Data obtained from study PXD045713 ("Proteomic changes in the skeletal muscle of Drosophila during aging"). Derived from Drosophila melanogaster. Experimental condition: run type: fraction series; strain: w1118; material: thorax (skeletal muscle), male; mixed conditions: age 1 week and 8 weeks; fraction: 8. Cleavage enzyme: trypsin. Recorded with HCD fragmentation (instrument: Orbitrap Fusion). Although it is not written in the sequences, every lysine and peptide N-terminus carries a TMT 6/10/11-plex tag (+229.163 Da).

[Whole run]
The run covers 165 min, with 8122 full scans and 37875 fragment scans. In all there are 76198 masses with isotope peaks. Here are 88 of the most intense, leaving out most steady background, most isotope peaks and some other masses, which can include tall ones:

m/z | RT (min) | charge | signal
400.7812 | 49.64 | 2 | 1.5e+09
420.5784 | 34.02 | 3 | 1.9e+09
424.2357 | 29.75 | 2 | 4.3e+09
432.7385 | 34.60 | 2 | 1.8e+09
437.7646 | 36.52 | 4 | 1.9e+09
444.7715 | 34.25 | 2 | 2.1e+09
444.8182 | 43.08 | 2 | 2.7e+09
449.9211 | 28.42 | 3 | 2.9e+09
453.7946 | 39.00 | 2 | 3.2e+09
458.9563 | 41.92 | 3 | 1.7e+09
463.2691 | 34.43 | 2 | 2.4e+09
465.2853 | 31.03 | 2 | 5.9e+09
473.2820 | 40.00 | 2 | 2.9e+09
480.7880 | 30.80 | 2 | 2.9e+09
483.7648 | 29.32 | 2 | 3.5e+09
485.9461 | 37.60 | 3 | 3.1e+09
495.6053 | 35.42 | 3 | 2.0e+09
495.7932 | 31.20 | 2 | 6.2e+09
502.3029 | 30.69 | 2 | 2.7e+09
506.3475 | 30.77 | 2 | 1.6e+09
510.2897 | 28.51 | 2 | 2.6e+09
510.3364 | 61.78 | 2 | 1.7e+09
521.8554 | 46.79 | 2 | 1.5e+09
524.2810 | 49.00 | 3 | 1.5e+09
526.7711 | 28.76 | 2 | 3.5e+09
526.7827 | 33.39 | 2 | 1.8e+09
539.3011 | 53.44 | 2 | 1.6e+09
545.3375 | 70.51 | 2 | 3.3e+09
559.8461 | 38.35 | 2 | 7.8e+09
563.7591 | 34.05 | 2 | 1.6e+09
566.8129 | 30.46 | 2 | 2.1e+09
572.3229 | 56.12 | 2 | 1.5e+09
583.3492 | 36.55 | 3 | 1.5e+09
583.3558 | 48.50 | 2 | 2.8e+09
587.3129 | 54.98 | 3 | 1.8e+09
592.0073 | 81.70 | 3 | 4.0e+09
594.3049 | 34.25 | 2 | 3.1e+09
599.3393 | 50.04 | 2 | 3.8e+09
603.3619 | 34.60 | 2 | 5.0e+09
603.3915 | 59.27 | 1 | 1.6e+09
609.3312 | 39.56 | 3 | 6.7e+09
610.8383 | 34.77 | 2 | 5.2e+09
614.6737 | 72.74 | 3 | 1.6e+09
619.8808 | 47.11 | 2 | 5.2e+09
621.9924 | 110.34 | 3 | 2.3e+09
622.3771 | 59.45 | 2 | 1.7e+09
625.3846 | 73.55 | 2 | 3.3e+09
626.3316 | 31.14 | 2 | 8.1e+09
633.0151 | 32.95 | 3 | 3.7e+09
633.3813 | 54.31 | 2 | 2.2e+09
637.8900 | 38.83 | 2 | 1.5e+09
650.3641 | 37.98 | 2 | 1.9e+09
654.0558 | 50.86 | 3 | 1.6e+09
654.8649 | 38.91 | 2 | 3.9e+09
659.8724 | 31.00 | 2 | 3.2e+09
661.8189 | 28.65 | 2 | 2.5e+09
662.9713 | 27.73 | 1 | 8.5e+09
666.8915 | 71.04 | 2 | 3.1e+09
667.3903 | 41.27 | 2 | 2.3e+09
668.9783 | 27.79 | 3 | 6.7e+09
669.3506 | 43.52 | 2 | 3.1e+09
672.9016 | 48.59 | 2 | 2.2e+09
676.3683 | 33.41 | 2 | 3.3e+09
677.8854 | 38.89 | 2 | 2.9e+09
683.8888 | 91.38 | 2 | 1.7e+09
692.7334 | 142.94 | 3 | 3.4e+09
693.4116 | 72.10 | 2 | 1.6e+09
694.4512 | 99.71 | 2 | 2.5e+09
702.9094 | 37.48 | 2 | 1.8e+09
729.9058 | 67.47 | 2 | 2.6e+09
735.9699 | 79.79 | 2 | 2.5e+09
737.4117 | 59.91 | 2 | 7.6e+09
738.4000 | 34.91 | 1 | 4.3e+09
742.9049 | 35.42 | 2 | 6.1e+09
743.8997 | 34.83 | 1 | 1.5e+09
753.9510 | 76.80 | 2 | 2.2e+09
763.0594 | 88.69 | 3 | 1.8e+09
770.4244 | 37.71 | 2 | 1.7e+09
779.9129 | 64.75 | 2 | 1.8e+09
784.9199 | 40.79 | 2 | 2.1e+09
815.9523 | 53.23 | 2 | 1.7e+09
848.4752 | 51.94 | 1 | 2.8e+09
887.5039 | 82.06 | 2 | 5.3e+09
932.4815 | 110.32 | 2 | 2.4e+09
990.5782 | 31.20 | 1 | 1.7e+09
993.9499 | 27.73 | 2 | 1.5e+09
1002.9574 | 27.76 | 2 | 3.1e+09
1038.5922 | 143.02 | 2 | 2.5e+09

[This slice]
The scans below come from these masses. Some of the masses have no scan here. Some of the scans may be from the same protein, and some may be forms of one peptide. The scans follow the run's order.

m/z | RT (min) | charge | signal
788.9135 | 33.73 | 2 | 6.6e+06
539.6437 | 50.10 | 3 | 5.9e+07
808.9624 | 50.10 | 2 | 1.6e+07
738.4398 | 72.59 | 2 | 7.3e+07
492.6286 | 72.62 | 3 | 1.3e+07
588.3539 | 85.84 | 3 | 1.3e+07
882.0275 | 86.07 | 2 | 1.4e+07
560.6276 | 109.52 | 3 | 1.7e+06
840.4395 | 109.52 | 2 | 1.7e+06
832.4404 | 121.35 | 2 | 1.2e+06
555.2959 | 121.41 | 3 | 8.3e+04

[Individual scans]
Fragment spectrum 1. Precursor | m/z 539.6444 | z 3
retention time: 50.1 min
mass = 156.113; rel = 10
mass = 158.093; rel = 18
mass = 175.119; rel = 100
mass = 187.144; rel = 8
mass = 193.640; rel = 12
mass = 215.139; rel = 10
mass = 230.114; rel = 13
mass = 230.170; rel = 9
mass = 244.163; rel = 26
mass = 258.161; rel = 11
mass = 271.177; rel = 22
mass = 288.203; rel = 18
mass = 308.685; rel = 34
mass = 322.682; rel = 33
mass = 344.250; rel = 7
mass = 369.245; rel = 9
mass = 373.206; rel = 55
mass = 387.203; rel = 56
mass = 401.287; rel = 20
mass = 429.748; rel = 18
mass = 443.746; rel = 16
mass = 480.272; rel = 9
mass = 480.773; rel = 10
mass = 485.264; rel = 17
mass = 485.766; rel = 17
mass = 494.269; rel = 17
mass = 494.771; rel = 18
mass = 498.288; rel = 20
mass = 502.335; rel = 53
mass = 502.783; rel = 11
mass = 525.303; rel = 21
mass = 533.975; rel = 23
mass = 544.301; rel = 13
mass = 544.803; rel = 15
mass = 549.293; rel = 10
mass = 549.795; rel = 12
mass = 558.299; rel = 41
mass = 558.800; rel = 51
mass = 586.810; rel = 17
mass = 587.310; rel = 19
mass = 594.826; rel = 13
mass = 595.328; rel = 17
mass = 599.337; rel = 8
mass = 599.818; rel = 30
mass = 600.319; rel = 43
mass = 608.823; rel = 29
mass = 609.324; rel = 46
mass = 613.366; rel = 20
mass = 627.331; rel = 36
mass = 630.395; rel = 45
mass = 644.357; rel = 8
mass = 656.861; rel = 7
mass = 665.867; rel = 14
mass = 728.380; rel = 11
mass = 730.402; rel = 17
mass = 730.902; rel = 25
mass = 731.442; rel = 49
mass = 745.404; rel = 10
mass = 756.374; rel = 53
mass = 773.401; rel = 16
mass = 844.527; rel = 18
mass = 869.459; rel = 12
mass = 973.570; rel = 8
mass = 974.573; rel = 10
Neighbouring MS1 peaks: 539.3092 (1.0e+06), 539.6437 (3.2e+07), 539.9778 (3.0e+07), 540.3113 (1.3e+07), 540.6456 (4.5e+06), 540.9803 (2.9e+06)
ID: REEELTQTLLR
Assignment confidence: very strong
Peaks accounted for:
- y1-NH3, 158.093
- y1, 175.119
- LT-CO internal, 187.144
- b1^2, 193.640
- LT internal, 215.139
- TQ internal, 230.114
- whole tag, 230.170
- b2^2, 258.161
- y2-NH3, 271.177
- y2, 288.203
- b3^2, 322.682
- b4^2, 387.203
- y3, 401.287
- b5^2, 443.746
- b6-H2O^2, 485.264
- b6-H2O^2 M+1, 485.766
- b6^2, 494.269
- b6^2 M+1, 494.771
- b2-NH3, 498.288
- y4, 502.335
- b7-H2O^2, 549.293
- b7-H2O^2 M+1, 549.795
- b7^2, 558.299
- b7^2 M+1, 558.800
- b8-H2O^2, 599.818
- b8-H2O^2 M+1, 600.319
- b8^2, 608.823
- y5-NH3, 613.366
- b3-NH3, 627.331
- y5, 630.395
- b3, 644.357
- y6, 731.442
- a4, 745.404
- b4-NH3, 756.374
- b4, 773.401
- y7, 844.527
- b5-NH3, 869.459
- y8, 973.570
- y8 M+1, 974.573

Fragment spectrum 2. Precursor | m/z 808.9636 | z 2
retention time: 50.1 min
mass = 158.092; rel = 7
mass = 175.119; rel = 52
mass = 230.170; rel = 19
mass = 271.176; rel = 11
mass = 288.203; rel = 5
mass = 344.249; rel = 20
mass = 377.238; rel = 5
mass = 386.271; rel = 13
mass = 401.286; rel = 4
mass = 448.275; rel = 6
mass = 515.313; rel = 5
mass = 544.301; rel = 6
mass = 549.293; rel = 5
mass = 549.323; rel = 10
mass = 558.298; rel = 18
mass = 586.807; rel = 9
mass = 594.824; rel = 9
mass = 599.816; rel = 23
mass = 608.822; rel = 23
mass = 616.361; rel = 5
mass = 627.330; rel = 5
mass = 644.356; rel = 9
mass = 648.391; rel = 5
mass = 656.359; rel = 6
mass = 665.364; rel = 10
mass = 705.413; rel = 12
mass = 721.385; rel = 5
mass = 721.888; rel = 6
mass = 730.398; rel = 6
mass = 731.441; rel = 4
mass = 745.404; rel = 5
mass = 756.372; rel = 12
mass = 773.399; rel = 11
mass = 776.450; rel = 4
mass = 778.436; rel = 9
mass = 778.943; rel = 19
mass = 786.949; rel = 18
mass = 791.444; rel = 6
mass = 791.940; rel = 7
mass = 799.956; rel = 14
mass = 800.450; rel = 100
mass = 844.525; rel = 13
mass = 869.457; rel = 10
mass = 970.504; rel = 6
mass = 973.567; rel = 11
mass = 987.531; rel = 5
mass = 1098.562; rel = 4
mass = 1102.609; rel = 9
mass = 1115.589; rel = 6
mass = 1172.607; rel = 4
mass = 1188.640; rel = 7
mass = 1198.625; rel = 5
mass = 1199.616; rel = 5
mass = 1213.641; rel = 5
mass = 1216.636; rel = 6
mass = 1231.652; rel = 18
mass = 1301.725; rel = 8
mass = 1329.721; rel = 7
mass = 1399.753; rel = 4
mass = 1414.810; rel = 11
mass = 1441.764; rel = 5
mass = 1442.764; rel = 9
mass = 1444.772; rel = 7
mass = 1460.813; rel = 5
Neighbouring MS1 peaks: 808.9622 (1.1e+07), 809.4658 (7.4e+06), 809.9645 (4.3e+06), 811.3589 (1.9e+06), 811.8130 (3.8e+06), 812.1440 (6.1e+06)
Same neutral mass as scan 1, in a different charge state and at about the same time. Recurring here: scan 1's b7^2, b8^2, y1, y2, y3, y6, y7 and y8.
ID: REEELTQTLLR
Assignment confidence: very strong
Peaks accounted for:
- y1-NH3, 158.092
- y1, 175.119
- whole tag, 230.170
- y2-NH3, 271.176
- y2, 288.203
- b1, 386.271
- y3, 401.286
- b2, 515.313
- b7-H2O^2, 549.293
- b7^2, 558.298
- b8-H2O^2, 599.816
- b8^2, 608.822
- a3, 616.361
- b3-NH3, 627.330
- b3, 644.356
- b9-H2O^2, 656.359
- b9^2, 665.364
- y6, 731.441
- a4, 745.404
- b4-NH3, 756.372
- b4, 773.399
- prec-H2O^2, 799.956
- prec-NH3^2, 800.450
- y7, 844.525
- b5-NH3, 869.457
- b6-NH3, 970.504
- y8, 973.567
- b6, 987.531
- b7-NH3, 1098.562
- y9, 1102.609
- b7, 1115.589
- a8, 1188.640
- b8-H2O, 1198.625
- b8-NH3, 1199.616
- y10-H2O, 1213.641
- b8, 1216.636
- y10, 1231.652
- a9, 1301.725
- b9, 1329.721

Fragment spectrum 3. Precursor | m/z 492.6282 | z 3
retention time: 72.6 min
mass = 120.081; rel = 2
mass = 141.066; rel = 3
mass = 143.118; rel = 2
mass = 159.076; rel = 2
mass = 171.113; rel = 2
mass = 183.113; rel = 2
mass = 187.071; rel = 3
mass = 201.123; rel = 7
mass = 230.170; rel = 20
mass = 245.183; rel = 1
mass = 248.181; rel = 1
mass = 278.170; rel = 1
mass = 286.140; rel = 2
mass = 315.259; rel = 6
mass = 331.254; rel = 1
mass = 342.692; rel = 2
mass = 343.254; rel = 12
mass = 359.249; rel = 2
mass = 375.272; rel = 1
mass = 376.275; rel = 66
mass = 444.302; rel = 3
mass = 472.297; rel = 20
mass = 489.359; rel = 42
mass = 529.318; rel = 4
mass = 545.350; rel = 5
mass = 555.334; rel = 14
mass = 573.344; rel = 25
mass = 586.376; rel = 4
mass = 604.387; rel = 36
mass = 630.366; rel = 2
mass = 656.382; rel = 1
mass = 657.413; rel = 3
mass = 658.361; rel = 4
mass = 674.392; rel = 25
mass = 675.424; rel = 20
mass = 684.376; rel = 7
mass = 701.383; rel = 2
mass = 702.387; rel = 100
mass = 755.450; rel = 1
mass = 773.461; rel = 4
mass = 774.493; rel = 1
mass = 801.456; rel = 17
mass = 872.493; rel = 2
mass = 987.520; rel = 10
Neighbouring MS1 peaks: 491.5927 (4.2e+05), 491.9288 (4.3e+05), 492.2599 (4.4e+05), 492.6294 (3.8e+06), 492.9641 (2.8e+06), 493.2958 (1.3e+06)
ID: IETEVADLK
Assignment confidence: very strong
Peaks accounted for:
- VA-CO internal, 143.118
- AD-CO internal, 159.076
- VA internal, 171.113
- AD internal, 187.071
- whole tag, 230.170
- y2^2, 245.183
- VAD internal, 286.140
- a1, 315.259
- b1, 343.254
- y1-NH3, 359.249
- y1, 376.275
- a2, 444.302
- b2, 472.297
- y2, 489.359
- a3, 545.350
- b3-H2O, 555.334
- b3, 573.344
- y3-H2O, 586.376
- y3, 604.387
- y4-H2O, 657.413
- a4, 674.392
- y4, 675.424
- b4-H2O, 684.376
- b4, 702.387
- a5, 773.461
- y5, 774.493
- b5, 801.456
- b6, 872.493
- b7, 987.520

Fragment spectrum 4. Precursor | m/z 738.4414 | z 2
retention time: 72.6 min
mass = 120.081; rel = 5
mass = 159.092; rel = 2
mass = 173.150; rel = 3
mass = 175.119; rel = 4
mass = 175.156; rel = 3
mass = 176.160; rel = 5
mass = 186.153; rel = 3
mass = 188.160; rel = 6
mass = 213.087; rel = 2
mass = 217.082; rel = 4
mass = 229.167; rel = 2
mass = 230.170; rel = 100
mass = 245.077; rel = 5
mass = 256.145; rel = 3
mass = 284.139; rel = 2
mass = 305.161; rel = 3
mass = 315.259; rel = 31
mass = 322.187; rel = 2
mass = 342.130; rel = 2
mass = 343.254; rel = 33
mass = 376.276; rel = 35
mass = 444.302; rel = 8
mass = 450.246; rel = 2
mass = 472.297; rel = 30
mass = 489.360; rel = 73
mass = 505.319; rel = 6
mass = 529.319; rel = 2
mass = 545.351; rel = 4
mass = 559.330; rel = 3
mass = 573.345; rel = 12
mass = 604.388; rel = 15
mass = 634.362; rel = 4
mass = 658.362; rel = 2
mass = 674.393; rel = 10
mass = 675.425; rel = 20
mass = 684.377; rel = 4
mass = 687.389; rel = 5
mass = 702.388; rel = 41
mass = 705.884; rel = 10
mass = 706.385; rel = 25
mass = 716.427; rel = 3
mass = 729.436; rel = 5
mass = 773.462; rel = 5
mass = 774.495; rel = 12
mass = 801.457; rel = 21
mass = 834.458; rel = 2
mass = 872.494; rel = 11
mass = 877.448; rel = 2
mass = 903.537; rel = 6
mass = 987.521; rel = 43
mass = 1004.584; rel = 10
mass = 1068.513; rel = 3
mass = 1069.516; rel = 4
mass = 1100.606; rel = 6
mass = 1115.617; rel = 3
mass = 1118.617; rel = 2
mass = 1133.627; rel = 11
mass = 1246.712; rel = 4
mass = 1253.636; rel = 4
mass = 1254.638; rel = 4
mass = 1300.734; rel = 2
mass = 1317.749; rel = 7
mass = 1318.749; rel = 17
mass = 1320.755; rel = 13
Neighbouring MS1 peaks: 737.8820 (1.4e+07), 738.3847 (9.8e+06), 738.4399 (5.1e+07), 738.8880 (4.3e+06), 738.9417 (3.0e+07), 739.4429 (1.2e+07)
Same neutral mass as scan 3, in a different charge state and at about the same time. Recurring here: scan 3's b5, b6, b7, y1, y2, y3, y4 and y5.
ID: IETEVADLK
Assignment confidence: very strong
Peaks accounted for:
- whole tag, 230.170
- a1, 315.259
- b1, 343.254
- y1, 376.276
- a2, 444.302
- b2, 472.297
- y2, 489.360
- a3, 545.351
- b3, 573.345
- y3, 604.388
- a4, 674.393
- y4, 675.425
- b4-H2O, 684.377
- b4, 702.388
- prec-H2O^2, 729.436
- a5, 773.462
- y5, 774.495
- b5, 801.457
- b6, 872.494
- y6, 903.537
- b7, 987.521
- y7, 1004.584
- b8, 1100.606
- y8-H2O, 1115.617
- y8, 1133.627

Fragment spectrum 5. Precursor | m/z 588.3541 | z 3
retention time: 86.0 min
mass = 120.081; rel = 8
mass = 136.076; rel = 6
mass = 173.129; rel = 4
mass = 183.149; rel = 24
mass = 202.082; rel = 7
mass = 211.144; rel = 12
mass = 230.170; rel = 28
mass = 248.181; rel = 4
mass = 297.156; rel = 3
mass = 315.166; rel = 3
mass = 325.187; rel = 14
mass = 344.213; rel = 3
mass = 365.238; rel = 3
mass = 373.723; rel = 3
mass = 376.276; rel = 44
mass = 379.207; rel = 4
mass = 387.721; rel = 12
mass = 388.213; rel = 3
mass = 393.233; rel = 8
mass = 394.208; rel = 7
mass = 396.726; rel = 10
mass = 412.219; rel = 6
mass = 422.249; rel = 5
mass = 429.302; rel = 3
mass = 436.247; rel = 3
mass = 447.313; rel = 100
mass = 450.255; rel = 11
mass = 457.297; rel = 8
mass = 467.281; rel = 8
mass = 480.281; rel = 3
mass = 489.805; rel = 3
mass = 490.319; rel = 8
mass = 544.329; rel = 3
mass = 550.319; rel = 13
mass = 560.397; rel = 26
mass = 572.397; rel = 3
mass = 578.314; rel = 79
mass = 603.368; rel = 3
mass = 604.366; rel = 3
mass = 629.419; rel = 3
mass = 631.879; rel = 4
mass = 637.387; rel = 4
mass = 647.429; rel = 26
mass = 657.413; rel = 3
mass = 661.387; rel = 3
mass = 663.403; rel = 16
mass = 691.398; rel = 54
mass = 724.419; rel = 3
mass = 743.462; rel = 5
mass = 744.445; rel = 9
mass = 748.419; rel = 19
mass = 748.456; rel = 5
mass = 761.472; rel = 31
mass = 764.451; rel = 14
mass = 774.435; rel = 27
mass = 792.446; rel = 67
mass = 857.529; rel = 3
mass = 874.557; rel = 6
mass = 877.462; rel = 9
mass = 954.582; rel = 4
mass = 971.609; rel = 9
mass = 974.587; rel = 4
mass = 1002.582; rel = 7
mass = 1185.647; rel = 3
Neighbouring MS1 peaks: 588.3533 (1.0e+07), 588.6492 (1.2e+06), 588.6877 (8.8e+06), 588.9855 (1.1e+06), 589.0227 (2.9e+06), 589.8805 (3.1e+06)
ID: YGQLTPLNSLAK
Assignment confidence: very strong
Peaks accounted for:
- immonium Y, 136.076
- PL-CO internal, 183.149
- NS internal, 202.082
- PL internal, 211.144
- whole tag, 230.170
- LNS-H2O internal, 297.156
- LNS internal, 315.166
- PLN internal, 325.187
- a1, 365.238
- y1, 376.276
- b1, 393.233
- PLNS internal, 412.219
- y2-H2O, 429.302
- y2, 447.313
- b2, 450.255
- a3, 550.319
- y3, 560.397
- b3, 578.314
- y4-H2O, 629.419
- y4, 647.429
- a4, 663.403
- b4, 691.398
- y5-H2O, 743.462
- y5-NH3, 744.445
- y5, 761.472
- a5, 764.451
- b5-H2O, 774.435
- b5, 792.446
- y6-NH3, 857.529
- y6, 874.557
- y7-NH3, 954.582
- y7, 971.609
- a7, 974.587
- b7, 1002.582
- b9-H2O, 1185.647

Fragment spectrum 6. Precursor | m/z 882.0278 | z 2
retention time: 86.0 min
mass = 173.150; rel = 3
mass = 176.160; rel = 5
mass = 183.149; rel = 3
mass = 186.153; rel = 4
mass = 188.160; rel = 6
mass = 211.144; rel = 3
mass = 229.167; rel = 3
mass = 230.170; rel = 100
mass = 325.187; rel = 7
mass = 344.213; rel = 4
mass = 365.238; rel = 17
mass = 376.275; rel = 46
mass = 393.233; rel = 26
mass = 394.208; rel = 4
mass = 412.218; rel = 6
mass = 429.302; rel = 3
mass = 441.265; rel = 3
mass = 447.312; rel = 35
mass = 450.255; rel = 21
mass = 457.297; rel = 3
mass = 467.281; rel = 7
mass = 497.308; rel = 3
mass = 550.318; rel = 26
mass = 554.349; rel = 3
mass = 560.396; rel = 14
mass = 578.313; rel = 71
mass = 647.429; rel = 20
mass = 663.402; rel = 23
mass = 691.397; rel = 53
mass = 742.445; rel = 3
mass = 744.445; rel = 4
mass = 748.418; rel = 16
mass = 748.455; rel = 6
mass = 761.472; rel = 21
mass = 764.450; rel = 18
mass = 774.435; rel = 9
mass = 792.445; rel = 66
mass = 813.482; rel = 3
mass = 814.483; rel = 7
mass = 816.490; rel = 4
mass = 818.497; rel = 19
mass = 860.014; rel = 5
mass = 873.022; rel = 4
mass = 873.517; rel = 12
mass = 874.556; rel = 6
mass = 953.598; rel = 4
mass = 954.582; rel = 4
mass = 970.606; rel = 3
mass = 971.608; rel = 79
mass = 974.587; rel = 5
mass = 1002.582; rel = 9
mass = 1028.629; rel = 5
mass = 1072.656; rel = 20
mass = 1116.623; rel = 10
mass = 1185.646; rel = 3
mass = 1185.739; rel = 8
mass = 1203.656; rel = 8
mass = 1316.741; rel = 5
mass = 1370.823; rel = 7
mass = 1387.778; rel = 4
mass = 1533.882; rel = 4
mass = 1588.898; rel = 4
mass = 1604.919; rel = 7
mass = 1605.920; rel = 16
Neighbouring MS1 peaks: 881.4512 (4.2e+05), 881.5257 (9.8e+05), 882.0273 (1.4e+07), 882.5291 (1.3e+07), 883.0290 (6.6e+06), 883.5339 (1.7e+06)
The same neutral mass as scan 5, in a different charge state and at about the same time. The peaks in common include that scan's b7, y1, y2, y3, y4, y5, y6 and y7.
ID: YGQLTPLNSLAK
Assignment confidence: very strong
Peaks accounted for:
- PL-CO internal, 183.149
- PL internal, 211.144
- whole tag, 230.170
- PLN internal, 325.187
- a1, 365.238
- y1, 376.275
- b1, 393.233
- PLNS internal, 412.218
- y2-H2O, 429.302
- y2, 447.312
- b2, 450.255
- a3, 550.318
- y3, 560.396
- b3, 578.313
- y4, 647.429
- a4, 663.402
- b4, 691.397
- y5-NH3, 744.445
- y5, 761.472
- a5, 764.450
- b5-H2O, 774.435
- b5, 792.445
- prec-H2O^2, 873.022
- prec-NH3^2, 873.517
- y6, 874.556
- y7-H2O, 953.598
- y7-NH3, 954.582
- y7, 971.608
- a7, 974.587
- b7, 1002.582
- y8, 1072.656
- b8, 1116.623
- b9-H2O, 1185.646
- y9, 1185.739
- b9, 1203.656
- b10, 1316.741
- y11, 1370.823
- b11, 1387.778

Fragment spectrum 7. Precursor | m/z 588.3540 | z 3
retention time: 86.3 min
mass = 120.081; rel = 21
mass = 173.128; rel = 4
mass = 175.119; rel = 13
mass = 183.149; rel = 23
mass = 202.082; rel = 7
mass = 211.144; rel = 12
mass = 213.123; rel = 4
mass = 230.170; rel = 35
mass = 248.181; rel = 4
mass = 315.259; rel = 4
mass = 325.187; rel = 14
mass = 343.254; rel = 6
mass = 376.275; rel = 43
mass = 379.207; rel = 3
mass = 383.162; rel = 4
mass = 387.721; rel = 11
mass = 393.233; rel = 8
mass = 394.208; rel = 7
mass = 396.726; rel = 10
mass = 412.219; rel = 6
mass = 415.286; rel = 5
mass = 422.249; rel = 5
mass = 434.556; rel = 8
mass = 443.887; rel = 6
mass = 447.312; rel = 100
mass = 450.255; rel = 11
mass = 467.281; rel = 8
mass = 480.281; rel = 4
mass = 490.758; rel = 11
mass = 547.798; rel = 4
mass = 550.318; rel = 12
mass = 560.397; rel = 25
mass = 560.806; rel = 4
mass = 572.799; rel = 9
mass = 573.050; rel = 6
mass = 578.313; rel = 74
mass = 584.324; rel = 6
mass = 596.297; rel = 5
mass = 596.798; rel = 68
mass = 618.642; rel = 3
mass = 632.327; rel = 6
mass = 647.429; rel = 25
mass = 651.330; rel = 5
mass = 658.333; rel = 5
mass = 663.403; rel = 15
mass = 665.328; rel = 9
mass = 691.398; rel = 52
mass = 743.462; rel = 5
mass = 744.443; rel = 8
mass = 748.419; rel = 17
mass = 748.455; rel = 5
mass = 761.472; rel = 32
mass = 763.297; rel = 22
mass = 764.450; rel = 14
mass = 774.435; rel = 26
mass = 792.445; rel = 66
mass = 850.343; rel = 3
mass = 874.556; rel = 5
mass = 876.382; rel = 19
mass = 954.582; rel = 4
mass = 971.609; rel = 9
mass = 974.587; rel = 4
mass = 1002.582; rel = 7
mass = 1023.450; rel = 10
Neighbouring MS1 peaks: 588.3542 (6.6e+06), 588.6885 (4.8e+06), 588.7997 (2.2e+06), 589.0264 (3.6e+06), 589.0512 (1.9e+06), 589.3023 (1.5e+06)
Same precursor as scan 5 and at about the same time. The peaks in common include that scan's b7, y1, y2, y3, y4, y5, y6 and y7.
ID: YGQLTPLNSLAK
Assignment confidence: very strong
Peaks accounted for:
- PL-CO internal, 183.149
- NS internal, 202.082
- PL internal, 211.144
- whole tag, 230.170
- PLN internal, 325.187
- y1, 376.275
- b1, 393.233
- PLNS internal, 412.219
- y2, 447.312
- b2, 450.255
- a3, 550.318
- y3, 560.397
- b3, 578.313
- y4, 647.429
- a4, 663.403
- b4, 691.398
- y5-H2O, 743.462
- y5-NH3, 744.443
- y5, 761.472
- a5, 764.450
- b5-H2O, 774.435
- b5, 792.445
- y6, 874.556
- y7-NH3, 954.582
- y7, 971.609
- a7, 974.587
- b7, 1002.582

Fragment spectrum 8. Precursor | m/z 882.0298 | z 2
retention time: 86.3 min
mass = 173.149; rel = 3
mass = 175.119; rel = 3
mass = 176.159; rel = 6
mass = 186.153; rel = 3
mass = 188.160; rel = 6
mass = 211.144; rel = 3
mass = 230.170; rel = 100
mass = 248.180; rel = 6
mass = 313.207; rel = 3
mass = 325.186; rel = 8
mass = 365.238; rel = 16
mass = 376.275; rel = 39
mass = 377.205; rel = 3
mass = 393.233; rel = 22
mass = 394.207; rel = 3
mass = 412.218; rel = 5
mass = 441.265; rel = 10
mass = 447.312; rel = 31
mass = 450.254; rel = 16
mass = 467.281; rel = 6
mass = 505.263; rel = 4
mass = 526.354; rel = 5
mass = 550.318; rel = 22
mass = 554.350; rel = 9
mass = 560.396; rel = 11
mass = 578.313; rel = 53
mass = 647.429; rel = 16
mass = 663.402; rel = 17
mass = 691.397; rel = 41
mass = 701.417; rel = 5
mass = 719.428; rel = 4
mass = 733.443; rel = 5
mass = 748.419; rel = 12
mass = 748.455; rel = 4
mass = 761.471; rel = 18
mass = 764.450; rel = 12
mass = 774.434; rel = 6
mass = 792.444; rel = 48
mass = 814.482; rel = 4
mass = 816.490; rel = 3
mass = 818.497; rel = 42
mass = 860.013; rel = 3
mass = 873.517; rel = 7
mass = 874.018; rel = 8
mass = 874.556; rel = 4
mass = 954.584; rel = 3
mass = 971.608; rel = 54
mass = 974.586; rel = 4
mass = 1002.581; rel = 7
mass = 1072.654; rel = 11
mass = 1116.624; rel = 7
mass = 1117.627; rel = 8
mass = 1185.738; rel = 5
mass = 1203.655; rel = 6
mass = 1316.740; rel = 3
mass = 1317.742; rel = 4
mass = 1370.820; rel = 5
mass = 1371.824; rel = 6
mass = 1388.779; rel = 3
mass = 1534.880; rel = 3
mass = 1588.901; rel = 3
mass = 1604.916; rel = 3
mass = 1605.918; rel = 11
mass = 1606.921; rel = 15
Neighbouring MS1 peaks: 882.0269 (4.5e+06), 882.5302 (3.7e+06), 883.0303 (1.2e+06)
Same precursor as scan 6 and at about the same time. The peaks in common include scan 6's y3, y4, y5, y6, y7, y8, y9 and y11.
ID: YGQLTPLNSLAK
Assignment confidence: very strong
Peaks accounted for:
- PL internal, 211.144
- whole tag, 230.170
- PLN internal, 325.186
- a1, 365.238
- y1, 376.275
- b1, 393.233
- PLNS internal, 412.218
- y2, 447.312
- b2, 450.254
- a3, 550.318
- y3, 560.396
- b3, 578.313
- y4, 647.429
- a4, 663.402
- b4, 691.397
- y5, 761.471
- a5, 764.450
- b5-H2O, 774.434
- b5, 792.444
- prec-NH3^2, 873.517
- prec-NH3^2 M+1, 874.018
- y6, 874.556
- y7-NH3, 954.584
- y7, 971.608
- a7, 974.586
- b7, 1002.581
- y8, 1072.654
- b8, 1116.624
- b8 M+1, 1117.627
- y9, 1185.738
- b9, 1203.655
- b10, 1316.740
- b10 M+1, 1317.742
- y11, 1370.820
- y11 M+1, 1371.824

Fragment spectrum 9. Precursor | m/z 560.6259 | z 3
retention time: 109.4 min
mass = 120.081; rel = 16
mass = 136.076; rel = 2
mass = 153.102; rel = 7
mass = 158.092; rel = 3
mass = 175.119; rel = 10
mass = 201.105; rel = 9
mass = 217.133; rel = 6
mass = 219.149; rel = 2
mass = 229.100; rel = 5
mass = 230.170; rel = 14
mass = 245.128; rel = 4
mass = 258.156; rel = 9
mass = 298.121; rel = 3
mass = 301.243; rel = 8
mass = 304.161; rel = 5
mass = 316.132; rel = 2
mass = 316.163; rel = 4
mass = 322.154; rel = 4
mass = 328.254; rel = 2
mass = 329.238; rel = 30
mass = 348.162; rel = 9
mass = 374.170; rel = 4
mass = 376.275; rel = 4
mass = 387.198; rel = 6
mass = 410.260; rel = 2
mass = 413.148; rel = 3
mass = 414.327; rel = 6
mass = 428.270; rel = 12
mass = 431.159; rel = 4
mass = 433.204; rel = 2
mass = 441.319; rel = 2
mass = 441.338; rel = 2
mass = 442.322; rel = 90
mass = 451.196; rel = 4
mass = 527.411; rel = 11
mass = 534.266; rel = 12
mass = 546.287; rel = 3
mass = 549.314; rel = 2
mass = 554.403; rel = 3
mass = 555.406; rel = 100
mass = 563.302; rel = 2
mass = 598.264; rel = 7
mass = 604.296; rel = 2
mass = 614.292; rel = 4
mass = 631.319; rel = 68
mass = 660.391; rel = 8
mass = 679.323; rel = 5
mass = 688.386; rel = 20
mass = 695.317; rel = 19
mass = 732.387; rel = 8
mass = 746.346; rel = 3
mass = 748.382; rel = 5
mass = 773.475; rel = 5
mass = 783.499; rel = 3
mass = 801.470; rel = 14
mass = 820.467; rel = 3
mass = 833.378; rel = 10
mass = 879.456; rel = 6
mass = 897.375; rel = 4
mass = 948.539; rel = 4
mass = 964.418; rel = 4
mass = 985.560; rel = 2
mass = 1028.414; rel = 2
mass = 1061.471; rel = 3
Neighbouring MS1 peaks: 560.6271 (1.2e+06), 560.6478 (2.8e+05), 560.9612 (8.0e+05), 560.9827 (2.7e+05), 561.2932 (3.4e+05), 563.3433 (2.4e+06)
ID: VLIPMSDPFEM[+15.9949]R
Assignment confidence: very strong
Peaks accounted for:
- immonium F, 120.081
- y1-NH3, 158.092
- y1, 175.119
- PM-CO internal, 201.105
- PF-CO internal, 217.133
- PM internal, 229.100
- whole tag, 230.170
- PF internal, 245.128
- y2-CH4SO, 258.156
- PMS-H2O internal, 298.121
- a1, 301.243
- PMS internal, 316.132
- y5-CH4SO^2, 316.163
- y2, 322.154
- b1, 329.238
- y5^2, 348.162
- PFE internal, 374.170
- y3-CH4SO, 387.198
- a2, 414.327
- PMSD internal, 431.159
- b2, 442.322
- y3, 451.196
- a3, 527.411
- y4-CH4SO, 534.266
- b3, 555.406
- y4, 598.264
- y5-CH4SO, 631.319
- y5, 695.317
- y6-CH4SO, 746.346
- b5, 783.499
- y7-CH4SO, 833.378
- y7, 897.375
- y8-CH4SO, 964.418
- b7, 985.560
- y8, 1028.414
- y9-CH4SO, 1061.471

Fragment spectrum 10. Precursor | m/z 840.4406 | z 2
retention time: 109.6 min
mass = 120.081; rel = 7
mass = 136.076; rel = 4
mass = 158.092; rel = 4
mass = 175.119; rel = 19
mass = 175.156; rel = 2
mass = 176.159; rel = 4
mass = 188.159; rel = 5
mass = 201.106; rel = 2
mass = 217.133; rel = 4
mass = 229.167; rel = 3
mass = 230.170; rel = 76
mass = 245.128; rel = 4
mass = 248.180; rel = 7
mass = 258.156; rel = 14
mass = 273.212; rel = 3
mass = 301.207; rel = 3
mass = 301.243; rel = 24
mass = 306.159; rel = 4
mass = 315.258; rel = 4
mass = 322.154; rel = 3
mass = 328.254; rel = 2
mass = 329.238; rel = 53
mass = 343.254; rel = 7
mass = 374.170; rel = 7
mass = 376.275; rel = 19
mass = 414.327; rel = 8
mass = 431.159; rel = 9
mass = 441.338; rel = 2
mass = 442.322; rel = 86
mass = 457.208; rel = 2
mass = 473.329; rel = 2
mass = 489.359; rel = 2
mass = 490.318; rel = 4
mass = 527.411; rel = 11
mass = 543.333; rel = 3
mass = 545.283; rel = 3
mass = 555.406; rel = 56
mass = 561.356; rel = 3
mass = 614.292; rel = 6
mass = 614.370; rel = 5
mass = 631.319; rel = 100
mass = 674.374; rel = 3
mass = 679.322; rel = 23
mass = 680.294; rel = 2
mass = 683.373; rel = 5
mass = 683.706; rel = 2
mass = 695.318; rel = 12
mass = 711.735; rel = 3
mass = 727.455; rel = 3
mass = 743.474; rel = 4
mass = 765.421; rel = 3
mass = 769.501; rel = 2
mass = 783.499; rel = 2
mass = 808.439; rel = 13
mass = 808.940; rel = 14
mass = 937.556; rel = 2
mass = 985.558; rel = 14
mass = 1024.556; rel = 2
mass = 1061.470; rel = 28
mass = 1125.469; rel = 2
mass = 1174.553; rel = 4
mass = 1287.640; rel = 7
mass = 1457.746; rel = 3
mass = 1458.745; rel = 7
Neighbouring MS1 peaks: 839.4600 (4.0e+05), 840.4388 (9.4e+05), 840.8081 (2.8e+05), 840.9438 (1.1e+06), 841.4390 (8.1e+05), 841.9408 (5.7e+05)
The same neutral mass as scan 9, at another charge and at about the same time. Recurring here: that scan's b1, b2, b3, b5, b7, y1, y2 and y5.
ID: VLIPMSDPFEM[+15.9949]R
Assignment confidence: very strong
Peaks accounted for:
- immonium F, 120.081
- y1-NH3, 158.092
- y1, 175.119
- PF-CO internal, 217.133
- whole tag, 230.170
- PF internal, 245.128
- y2-CH4SO, 258.156
- a1, 301.243
- y2, 322.154
- b1, 329.238
- PFE internal, 374.170
- a2, 414.327
- PMSD internal, 431.159
- b2, 442.322
- a3, 527.411
- b3, 555.406
- y5-CH4SO, 631.319
- y5, 695.318
- b5, 783.499
- prec-CH4SO^2, 808.439
- prec-CH4SO^2 M+1, 808.940
- b7, 985.558
- y9-CH4SO, 1061.470
- y9, 1125.469
- y10-CH4SO, 1174.553
- y11-CH4SO, 1287.640

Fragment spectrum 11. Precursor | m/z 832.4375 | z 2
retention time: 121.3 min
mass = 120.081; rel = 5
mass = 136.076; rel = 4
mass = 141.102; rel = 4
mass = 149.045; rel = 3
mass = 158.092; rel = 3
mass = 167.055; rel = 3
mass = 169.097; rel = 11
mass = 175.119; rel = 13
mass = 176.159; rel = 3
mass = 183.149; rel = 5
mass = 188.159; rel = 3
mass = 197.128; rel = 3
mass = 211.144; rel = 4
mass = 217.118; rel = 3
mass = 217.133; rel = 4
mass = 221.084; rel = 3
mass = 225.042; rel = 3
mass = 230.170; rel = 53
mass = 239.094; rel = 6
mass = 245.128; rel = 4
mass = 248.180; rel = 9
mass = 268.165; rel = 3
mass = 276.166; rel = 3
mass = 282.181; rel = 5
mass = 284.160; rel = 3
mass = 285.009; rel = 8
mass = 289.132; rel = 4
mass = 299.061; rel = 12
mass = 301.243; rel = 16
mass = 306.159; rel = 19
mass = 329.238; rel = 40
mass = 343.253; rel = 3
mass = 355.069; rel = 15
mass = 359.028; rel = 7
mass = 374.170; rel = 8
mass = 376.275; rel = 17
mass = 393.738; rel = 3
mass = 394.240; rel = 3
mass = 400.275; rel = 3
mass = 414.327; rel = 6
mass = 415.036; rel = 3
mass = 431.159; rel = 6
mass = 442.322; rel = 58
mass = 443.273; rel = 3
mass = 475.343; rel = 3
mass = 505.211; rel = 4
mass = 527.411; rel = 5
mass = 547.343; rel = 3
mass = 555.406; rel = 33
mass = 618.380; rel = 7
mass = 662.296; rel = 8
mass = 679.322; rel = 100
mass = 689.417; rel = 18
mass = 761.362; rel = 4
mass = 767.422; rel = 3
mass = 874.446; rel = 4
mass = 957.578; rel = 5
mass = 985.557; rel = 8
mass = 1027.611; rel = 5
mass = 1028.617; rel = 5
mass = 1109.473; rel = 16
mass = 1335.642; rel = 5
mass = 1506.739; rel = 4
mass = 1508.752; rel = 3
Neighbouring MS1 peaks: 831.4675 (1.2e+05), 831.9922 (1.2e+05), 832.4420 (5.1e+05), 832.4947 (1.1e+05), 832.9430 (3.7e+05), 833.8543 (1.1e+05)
Against scan 9, the neutral mass is about 16.00 Da lighter. Recurring here: that scan's b1, b2, b3, b7 and y1. Shifted by that mass: scan 9's y2 to 306.159, y5 to 679.322.
ID: VLIPMSDPFEMR
Assignment confidence: strong
Peaks accounted for:
- immonium F, 120.081
- y1-NH3, 158.092
- y1, 175.119
- IP-CO internal, 183.149
- IP internal, 211.144
- PF-CO internal, 217.133
- whole tag, 230.170
- PF internal, 245.128
- y2-NH3, 289.132
- a1, 301.243
- y2, 306.159
- b1, 329.238
- PFE internal, 374.170
- a2, 414.327
- PMSD internal, 431.159
- b2, 442.322
- PFEM internal, 505.211
- a3, 527.411
- b3, 555.406
- y5-NH3, 662.296
- y5, 679.322
- b7, 985.557
- y9, 1109.473
- y11, 1335.642

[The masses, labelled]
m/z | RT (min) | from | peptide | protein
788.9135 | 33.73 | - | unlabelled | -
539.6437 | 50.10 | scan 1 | REEELTQTLLR | zip
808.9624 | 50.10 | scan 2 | REEELTQTLLR | zip
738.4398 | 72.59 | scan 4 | IETEVADLK | zip
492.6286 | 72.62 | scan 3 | IETEVADLK | zip
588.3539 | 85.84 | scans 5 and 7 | YGQLTPLNSLAK | pain
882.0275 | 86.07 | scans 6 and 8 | YGQLTPLNSLAK | pain
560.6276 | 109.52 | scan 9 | VLIPMSDPFEM[+15.9949]R | pain
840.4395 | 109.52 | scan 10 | VLIPMSDPFEM[+15.9949]R | pain
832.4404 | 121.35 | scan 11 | VLIPMSDPFEMR | pain
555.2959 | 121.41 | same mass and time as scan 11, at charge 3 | VLIPMSDPFEMR | pain

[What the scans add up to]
- Scans 1, 2, 3 and 4: 2 peptides of Myosin heavy chain, non-muscle (zip, Q99323). These scans cover residues 1144-1152 and 1172-1182 of its 2057 residues.
- Scans 5, 6, 7, 8, 9, 10 and 11: 2 peptides of Transient receptor potential cation channel protein painless (pain, Q9W0Y6). These scans cover residues 113-124 and 809-820 of its 913 residues.